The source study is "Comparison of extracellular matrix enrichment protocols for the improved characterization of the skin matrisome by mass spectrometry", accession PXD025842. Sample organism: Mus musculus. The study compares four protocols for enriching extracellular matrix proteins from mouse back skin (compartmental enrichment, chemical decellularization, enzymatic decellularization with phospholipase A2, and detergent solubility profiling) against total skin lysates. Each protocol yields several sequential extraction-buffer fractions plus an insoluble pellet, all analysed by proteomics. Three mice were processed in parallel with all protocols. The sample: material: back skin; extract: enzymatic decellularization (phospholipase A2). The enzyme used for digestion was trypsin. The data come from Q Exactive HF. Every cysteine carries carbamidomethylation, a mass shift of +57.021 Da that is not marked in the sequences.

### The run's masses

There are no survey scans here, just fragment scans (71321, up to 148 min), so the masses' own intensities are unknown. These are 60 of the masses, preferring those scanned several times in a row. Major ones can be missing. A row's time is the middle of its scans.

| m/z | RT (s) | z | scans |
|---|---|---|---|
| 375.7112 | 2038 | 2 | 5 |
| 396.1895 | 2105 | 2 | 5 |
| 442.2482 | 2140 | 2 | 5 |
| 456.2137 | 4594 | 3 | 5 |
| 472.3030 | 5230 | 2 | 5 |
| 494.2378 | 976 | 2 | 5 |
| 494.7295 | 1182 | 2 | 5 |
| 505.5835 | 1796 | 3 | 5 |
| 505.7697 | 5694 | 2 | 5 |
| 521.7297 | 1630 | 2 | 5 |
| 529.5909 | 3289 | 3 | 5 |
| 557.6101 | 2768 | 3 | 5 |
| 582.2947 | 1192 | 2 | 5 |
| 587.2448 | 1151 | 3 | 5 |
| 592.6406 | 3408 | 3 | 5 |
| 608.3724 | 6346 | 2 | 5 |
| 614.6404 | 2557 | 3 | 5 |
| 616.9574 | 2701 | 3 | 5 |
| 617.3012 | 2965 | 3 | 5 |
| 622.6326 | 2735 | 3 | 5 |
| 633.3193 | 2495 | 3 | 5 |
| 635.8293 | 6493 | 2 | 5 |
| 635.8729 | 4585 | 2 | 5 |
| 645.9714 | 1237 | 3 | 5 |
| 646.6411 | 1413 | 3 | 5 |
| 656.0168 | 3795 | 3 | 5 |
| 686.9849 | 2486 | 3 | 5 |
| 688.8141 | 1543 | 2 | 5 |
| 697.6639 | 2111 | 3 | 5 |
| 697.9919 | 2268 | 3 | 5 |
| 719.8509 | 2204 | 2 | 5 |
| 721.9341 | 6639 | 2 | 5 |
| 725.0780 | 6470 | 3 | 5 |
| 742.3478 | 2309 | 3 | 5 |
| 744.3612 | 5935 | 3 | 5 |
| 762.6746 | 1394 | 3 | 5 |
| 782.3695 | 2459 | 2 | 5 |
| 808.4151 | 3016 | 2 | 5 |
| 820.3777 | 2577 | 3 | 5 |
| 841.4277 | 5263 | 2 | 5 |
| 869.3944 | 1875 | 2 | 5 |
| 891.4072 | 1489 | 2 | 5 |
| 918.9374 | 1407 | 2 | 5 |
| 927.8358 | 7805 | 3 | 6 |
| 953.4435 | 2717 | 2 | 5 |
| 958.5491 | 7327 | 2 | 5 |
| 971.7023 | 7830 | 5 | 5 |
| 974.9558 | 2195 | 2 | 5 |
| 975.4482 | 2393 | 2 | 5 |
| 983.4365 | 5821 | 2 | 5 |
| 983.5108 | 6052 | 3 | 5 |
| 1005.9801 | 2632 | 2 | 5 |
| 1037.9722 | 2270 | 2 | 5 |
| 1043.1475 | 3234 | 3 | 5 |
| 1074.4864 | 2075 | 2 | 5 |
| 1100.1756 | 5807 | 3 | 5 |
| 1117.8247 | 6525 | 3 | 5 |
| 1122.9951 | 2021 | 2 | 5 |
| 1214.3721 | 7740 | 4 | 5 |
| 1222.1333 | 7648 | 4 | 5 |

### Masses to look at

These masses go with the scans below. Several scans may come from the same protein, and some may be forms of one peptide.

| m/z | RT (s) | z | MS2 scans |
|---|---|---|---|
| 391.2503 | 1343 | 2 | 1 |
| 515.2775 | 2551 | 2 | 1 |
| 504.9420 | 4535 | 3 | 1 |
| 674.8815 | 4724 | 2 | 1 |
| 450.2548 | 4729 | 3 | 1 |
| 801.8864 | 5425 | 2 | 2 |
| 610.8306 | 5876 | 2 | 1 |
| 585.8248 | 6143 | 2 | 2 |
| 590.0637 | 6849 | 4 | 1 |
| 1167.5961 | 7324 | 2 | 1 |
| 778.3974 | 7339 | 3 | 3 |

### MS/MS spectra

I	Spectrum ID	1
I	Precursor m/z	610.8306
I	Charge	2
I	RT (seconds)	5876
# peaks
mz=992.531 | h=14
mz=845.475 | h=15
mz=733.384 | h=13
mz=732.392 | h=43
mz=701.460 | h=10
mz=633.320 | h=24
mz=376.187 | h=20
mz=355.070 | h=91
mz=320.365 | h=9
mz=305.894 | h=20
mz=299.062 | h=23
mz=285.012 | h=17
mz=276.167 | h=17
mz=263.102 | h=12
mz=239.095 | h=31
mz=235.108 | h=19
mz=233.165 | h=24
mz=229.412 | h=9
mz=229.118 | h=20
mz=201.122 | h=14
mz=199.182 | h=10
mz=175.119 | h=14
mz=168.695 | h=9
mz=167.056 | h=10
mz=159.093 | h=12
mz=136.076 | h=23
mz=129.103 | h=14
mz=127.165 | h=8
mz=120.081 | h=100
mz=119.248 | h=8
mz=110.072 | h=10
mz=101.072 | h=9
Ion assignments: 175.119 is y1 +R | 276.167 is y2 +T | 633.320 is y5 +LN[Deamidated]E | 732.392 is y6 +V | 845.475 is y7 +I | 992.531 is y8 +F | 229.118 is b2 +LD | 376.187 is b3 +F | 201.122 is a2 | 235.108 is internal DF-CO | 263.102 is internal DF | 120.081 is imm(F)
Plausible peptides:
* LDFIVLN[Deamidated]ETR (good, 90%)
From: Dipeptidyl peptidase 4 (Dpp4, P28843)

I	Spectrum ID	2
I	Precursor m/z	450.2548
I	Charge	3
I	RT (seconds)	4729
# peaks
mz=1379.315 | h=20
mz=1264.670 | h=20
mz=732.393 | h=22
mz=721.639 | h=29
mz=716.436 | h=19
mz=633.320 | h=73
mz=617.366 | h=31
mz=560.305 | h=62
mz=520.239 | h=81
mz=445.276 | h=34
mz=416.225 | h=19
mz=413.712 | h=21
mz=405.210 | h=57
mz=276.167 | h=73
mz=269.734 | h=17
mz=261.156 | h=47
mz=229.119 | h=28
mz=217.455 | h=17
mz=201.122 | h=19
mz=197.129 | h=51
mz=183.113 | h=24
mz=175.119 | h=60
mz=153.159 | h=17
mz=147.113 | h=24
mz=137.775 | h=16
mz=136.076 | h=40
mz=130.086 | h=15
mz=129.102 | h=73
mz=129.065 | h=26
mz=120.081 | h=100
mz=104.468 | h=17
Relative to scan 1, this peptide measures about 128.10 Da heavier. The peaks in common include scan 1's y1, y2, y5 and y6.
Ion assignments: 175.119 is y1 +R | 276.167 is y2 +T | 405.210 is y3 +E | 520.239 is y4 +N[Deamidated] | 633.320 is y5 +L | 732.393 is y6 +V | 617.366 is b5 | 716.436 is b6 +V | 201.122 is internal LD-CO | 229.119 is internal LD | 120.081 is imm(F)
Plausible peptides:
* KLDFIVLN[Deamidated]ETR (firm, 99%)
From: Dipeptidyl peptidase 4 (Dpp4, P28843)

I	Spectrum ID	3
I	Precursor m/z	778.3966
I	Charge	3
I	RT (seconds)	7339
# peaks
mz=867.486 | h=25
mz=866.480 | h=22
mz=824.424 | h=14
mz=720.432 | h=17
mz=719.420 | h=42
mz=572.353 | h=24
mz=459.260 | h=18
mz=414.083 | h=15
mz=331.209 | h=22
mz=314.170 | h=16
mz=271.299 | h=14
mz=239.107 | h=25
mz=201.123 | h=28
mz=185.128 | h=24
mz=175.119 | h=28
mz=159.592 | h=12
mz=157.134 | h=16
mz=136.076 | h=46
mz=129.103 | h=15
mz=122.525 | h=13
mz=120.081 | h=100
Ion assignments: 175.119 is y1 +R | 331.209 is y3 +GV | 459.260 is y4 +Q | 572.353 is y5 +L | 719.420 is y6 +F | 866.480 is y7 +F | 185.128 is b2 +AL | 314.170 is b3 +E | 157.134 is a2 | 201.123 is internal SL | 120.081 is imm(F) | 867.486 is y7 isotope
Plausible peptides:
* ALELQFGM[Oxidation]N[Deamidated]ASSSLFFLQGVR picked at isotope +1 (fair, 70%)
* ALELQ[Deamidated]FGM[Oxidation]NASSSLFFLQGVR picked at isotope +1 (speculative, 15%)
* ALELQFGM[Oxidation]NASSSLFFLQGVR picked at isotope +2 (speculative, 5%)
The extra dalton could be deamidation or an isotope peak.
From: Lysosome-associated membrane glycoprotein 1 (Lamp1, P11438)

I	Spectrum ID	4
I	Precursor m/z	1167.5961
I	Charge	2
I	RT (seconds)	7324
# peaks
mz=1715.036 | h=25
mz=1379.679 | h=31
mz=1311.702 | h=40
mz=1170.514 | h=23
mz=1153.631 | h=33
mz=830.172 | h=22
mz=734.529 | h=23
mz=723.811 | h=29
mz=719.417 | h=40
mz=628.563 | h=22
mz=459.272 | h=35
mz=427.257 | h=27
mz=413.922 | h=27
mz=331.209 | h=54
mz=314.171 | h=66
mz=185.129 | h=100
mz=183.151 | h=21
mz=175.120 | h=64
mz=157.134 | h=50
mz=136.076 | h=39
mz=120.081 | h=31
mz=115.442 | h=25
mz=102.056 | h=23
Ion assignments: 175.120 is y1 +R | 331.209 is y3 +GV | 459.272 is y4 +Q | 719.417 is y6 +FL | 1153.631 is y10 | 1311.702 is y12 +AS | 185.129 is b2 +AL | 314.171 is b3 +E | 427.257 is b4 +L | 157.134 is a2 | 102.056 is imm(E) | 120.081 is imm(F)
Plausible peptides:
* ALELQFGM[Oxidation]N[Deamidated]ASSSLFFLQGVR picked at isotope +2 (tentative, 50%)
* ALELQFGM[Oxidation]NASSSLFFLQGVR picked at isotope +3 (speculative, 30%)
* ALELQ[Deamidated]FGM[Oxidation]NASSSLFFLQGVR picked at isotope +2 (speculative, 5%)
The extra dalton could be deamidation or an isotope peak.
From: Lysosome-associated membrane glycoprotein 1 (Lamp1, P11438)

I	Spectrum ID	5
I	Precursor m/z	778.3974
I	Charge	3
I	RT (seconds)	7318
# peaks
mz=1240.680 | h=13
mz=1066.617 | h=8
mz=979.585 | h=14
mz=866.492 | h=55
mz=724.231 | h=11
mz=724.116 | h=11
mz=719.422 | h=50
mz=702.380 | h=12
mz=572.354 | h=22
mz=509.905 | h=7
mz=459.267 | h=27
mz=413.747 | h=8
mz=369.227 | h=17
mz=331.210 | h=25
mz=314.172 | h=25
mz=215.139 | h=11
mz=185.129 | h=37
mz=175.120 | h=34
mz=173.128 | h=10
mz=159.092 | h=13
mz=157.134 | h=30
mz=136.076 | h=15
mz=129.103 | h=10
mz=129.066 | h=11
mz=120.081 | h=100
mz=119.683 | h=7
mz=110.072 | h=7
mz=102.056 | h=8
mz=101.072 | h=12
Ion assignments: 175.120 is y1 +R | 331.210 is y3 +GV | 459.267 is y4 +Q | 572.354 is y5 +L | 719.422 is y6 +F | 866.492 is y7 +F | 979.585 is y8 +L | 1066.617 is y9 +S | 1240.680 is y11 +SS | 185.129 is b2 +AL | 314.172 is b3 +E | 702.380 is b6 +LQF | 157.134 is a2 | 101.072 is imm(Q) | 102.056 is imm(E) | 120.081 is imm(F)
Plausible peptides:
* ALELQFGM[Oxidation]N[Deamidated]ASSSLFFLQGVR picked at isotope +1 (tentative, 60%)
* ALELQFGM[Oxidation]NASSSLFFLQGVR picked at isotope +2 (speculative, 20%)
* ALELQ[Deamidated]FGM[Oxidation]NASSSLFFLQGVR picked at isotope +1 (speculative, 5%)
The extra dalton could be deamidation or an isotope peak.
From: Lysosome-associated membrane glycoprotein 1 (Lamp1, P11438)

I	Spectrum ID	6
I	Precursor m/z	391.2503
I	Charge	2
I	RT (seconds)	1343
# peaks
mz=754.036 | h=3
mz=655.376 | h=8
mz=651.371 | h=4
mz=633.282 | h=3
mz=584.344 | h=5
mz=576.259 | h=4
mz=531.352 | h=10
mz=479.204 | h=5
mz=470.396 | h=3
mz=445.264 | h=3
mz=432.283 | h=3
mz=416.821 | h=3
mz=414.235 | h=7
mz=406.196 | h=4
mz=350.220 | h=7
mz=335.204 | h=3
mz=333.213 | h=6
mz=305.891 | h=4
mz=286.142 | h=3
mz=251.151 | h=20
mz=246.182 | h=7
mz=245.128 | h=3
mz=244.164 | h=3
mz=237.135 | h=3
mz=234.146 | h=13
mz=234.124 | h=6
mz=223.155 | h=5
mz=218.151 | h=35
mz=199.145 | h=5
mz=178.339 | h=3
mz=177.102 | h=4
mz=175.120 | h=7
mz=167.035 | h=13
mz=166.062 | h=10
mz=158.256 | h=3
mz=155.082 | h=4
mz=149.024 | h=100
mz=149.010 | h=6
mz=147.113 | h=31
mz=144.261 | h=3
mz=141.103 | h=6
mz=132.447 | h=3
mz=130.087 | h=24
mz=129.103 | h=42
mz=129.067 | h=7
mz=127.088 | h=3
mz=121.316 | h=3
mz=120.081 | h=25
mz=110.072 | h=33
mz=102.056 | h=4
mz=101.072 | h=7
Ion assignments: 147.113 is y1 +K | 234.146 is y2 +S | 333.213 is y3 +V | 432.283 is y4 +V | 531.352 is y5 +V | 251.151 is b2 +LH | 350.220 is b3 +V | 129.103 is y1-H2O | 130.087 is y1-NH3 | 223.155 is a2 | 110.072 is imm(H)
Plausible peptides:
* LHVVVSK (firm, 99%)
From: Collagen alpha-1(XIV) chain (Col14a1, Q80X19)

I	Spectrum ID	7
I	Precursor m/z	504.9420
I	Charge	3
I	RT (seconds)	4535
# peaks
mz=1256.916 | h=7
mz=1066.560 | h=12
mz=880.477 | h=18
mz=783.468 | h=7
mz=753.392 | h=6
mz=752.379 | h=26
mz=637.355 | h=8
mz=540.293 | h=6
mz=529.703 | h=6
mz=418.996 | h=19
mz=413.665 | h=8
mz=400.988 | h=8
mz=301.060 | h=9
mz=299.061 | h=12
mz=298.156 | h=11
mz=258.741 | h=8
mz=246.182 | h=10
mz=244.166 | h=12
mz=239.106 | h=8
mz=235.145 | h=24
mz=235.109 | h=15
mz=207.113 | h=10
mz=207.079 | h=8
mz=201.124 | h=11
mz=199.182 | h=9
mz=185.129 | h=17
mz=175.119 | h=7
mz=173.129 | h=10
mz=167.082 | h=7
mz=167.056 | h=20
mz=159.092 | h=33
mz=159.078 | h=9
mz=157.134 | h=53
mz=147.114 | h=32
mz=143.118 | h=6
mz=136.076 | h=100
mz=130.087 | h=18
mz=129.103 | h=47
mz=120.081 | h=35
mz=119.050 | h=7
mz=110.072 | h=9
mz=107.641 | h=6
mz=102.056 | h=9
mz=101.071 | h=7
Ion assignments: 147.114 is y1 +K | 246.182 is y2 +V | 637.355 is y5 +DIY | 752.379 is y6 +N[Deamidated] | 880.477 is y7 +K | 1066.560 is y8 +W | 185.129 is b2 +LA | 129.103 is y1-H2O | 130.087 is y1-NH3 | 157.134 is a2 | 207.113 is internal AY-CO | 235.109 is internal AY | 136.076 is imm(Y) | 159.092 is imm(W)
Plausible peptides:
* LAYVWKN[Deamidated]DIYVK (firm, 99%)
From: Dipeptidyl peptidase 4 (Dpp4, P28843)

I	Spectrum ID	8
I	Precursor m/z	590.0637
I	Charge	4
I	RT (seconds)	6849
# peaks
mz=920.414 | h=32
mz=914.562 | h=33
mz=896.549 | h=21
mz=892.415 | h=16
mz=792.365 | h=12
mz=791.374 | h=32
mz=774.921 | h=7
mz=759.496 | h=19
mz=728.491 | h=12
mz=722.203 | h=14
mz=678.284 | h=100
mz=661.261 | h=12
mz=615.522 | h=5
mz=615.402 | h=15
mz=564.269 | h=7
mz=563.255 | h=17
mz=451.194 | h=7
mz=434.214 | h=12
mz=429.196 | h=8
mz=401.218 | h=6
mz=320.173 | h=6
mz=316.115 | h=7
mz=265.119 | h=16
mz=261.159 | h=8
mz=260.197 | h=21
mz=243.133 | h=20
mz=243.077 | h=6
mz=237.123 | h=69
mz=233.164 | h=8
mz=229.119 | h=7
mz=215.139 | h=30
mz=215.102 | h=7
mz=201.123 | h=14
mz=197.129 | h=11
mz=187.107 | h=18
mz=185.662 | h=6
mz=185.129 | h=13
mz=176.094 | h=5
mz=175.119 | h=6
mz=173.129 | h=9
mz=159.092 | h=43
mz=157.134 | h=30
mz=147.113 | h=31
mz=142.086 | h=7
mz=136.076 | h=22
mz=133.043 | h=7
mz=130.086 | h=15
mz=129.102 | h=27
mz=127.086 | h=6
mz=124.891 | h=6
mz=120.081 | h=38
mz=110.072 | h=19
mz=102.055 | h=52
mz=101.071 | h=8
Ion assignments: 147.113 is y1 +K | 260.197 is y2 +L | 759.496 is y7 | 896.549 is y8 +H | 320.173 is b2 +RY | 434.214 is b3 +N | 563.255 is b4 +E | 678.284 is b5 +D | 791.374 is b6 +L | 920.414 is b7 +E | 129.102 is y1-H2O | 130.086 is y1-NH3 | 661.261 is b5-NH3 | 892.415 is a7 | 316.115 is internal EDA | 429.196 is internal LEDA | 102.055 is imm(E) | 110.072 is imm(H) | 136.076 is imm(Y)
Plausible peptides:
* RYNEDLELEDAIHTAILTLK (firm, 99%)
From: Proteasome subunit alpha type-2 (Psma2, P49722)

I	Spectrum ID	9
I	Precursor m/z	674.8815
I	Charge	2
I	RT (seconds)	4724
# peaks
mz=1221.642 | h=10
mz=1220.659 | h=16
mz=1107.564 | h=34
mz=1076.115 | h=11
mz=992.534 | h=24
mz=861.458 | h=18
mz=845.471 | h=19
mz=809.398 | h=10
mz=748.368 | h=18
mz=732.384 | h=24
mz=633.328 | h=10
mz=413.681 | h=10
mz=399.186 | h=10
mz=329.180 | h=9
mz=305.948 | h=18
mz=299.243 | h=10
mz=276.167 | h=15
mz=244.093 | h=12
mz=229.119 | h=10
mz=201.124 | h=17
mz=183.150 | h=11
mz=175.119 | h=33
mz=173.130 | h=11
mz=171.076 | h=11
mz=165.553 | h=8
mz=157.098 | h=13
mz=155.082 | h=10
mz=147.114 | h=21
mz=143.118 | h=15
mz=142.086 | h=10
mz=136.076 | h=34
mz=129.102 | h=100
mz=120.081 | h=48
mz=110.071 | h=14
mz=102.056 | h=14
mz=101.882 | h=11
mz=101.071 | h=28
Same neutral mass as scan 2, at another charge and at about the same time. The peaks in common include that scan's y1, y2, y5 and y6.
Ion assignments: 175.119 is y1 +R | 276.167 is y2 +T | 633.328 is y5 +LN[Deamidated]E | 732.384 is y6 +V | 845.471 is y7 +I | 992.534 is y8 +F | 1107.564 is y9 +D | 1220.659 is y10 +L | 102.056 is imm(E) | 120.081 is imm(F)
Plausible peptides:
* KLDFIVLN[Deamidated]ETR (good, 90%)
From: Dipeptidyl peptidase 4 (Dpp4, P28843)

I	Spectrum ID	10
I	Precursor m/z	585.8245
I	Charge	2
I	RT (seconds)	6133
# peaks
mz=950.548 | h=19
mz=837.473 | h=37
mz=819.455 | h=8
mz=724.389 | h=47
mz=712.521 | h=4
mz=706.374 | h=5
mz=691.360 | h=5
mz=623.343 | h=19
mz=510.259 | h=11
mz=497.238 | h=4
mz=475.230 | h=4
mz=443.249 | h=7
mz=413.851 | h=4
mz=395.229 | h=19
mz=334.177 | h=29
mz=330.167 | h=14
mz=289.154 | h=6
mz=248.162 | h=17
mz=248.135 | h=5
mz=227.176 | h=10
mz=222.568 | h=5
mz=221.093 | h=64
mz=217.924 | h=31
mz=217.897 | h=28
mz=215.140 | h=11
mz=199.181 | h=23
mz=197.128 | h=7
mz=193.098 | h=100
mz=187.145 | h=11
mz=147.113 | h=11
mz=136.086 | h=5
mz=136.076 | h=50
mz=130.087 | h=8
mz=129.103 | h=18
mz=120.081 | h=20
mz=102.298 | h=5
Ion assignments: 147.113 is y1 +K | 248.162 is y2 +T | 395.229 is y3 +F | 510.259 is y4 +D | 623.343 is y5 +L | 724.389 is y6 +T | 837.473 is y7 +L | 950.548 is y8 +L | 221.093 is b2 +GY | 334.177 is b3 +L | 129.103 is y1-H2O | 130.087 is y1-NH3 | 706.374 is y6-H2O | 819.455 is y7-H2O | 193.098 is a2 | 187.145 is internal LT-CO | 197.128 is internal LT-H2O | 199.181 is internal LL-CO | 215.140 is internal LT | 227.176 is internal LL | 330.167 is internal TLD | 443.249 is internal LTLD | 120.081 is imm(F) | 136.076 is imm(Y)
Plausible peptides:
* GYLLTLDFTK (firm, 99%)
From: Lysosome-associated membrane glycoprotein 1 (Lamp1, P11438) (or a close relative)

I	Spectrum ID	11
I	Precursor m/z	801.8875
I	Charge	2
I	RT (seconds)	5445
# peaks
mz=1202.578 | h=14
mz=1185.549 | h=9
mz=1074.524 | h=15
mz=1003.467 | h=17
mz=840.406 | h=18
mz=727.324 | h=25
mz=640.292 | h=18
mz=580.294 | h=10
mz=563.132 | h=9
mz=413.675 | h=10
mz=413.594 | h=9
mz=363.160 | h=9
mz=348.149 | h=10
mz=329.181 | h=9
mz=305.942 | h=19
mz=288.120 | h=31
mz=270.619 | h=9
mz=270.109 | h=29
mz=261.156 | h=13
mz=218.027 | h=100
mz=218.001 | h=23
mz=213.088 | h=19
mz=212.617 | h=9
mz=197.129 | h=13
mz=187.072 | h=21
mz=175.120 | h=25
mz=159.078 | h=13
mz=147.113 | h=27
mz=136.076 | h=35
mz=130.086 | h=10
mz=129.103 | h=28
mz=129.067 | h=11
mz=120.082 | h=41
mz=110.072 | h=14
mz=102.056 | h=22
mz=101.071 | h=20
Ion assignments: 147.113 is y1 +K | 640.292 is y6 | 727.324 is y7 +S | 840.406 is y8 +L | 1003.467 is y9 +Y | 1074.524 is y10 +A | 1202.578 is y11 +Q | 187.072 is b2 +DA | 288.120 is b3 +T | 129.103 is y1-H2O | 130.086 is y1-NH3 | 1185.549 is y11-NH3 | 270.109 is b3-H2O | 159.078 is a2 | 101.071 is imm(Q) | 120.082 is imm(F) | 136.076 is imm(Y)
Plausible peptides:
* DATIQAYLSSGN[Deamidated]FSK (good, 90%)
From: Lysosome-associated membrane glycoprotein 1 (Lamp1, P11438)

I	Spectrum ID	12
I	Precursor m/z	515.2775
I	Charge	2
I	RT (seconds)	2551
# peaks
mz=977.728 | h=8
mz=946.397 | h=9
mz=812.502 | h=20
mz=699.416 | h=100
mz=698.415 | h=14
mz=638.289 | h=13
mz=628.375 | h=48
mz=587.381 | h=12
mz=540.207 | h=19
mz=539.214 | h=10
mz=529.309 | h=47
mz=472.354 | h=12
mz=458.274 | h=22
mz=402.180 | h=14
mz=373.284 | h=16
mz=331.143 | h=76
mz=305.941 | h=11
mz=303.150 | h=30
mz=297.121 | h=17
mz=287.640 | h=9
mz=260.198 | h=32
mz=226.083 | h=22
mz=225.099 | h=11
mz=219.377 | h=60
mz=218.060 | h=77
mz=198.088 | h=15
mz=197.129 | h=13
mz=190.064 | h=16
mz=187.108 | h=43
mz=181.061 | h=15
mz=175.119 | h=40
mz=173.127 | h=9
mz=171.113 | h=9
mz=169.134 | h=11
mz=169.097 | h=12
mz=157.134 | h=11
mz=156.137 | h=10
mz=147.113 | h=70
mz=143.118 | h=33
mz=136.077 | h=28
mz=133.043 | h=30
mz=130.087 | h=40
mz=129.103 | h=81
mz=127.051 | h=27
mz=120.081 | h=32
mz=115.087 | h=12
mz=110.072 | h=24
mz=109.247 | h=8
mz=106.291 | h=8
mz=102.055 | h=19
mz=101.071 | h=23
Ion assignments: 175.119 is y1 +R | 458.274 is y4 +PVS | 529.309 is y5 +A | 628.375 is y6 +V | 699.416 is y7 +A | 812.502 is y8 +I | 218.060 is b2 +CG | 331.143 is b3 +I | 402.180 is b4 +A | 133.043 is a1 | 190.064 is a2 | 303.150 is a3
Plausible peptides:
* CGIAVAPVSR (firm, 99%)
From: Dipeptidyl peptidase 4 (Dpp4, P28843)

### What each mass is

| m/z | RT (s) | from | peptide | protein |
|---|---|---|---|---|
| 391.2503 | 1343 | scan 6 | LHVVVSK | Col14a1 |
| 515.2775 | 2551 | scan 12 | CGIAVAPVSR | Dpp4 |
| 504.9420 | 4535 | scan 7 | LAYVWKN[Deamidated]DIYVK | Dpp4 |
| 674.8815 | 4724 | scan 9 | KLDFIVLN[Deamidated]ETR | Dpp4 |
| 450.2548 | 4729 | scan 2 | KLDFIVLN[Deamidated]ETR | Dpp4 |
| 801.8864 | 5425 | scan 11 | DATIQAYLSSGN[Deamidated]FSK | Lamp1 |
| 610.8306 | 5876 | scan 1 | LDFIVLN[Deamidated]ETR | Dpp4 |
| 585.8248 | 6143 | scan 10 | GYLLTLDFTK | Lamp1 (or a close relative) |
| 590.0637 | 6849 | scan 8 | RYNEDLELEDAIHTAILTLK | Psma2 |
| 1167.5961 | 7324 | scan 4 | ALELQFGM[Oxidation]N[Deamidated]ASSSLFFLQGVR picked at isotope +2 (uncertain) | Lamp1 |
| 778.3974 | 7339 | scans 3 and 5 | ALELQFGM[Oxidation]N[Deamidated]ASSSLFFLQGVR picked at isotope +1 (uncertain) | Lamp1 |

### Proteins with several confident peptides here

- Scans 1, 2, 7, 9 and 12: 4 peptides of Dipeptidyl peptidase 4 (Dpp4, P28843). These scans cover residues 158-169, 507-517 and 643-652 of its 760 residues.
- Scans 3, 4, 5, 10 and 11: 3 peptides of Lysosome-associated membrane glycoprotein 1 (Lamp1, P11438). These scans cover residues 91-100, 166-180 and 274-294 of its 406 residues. 1 of the peptides could also come from a close relative.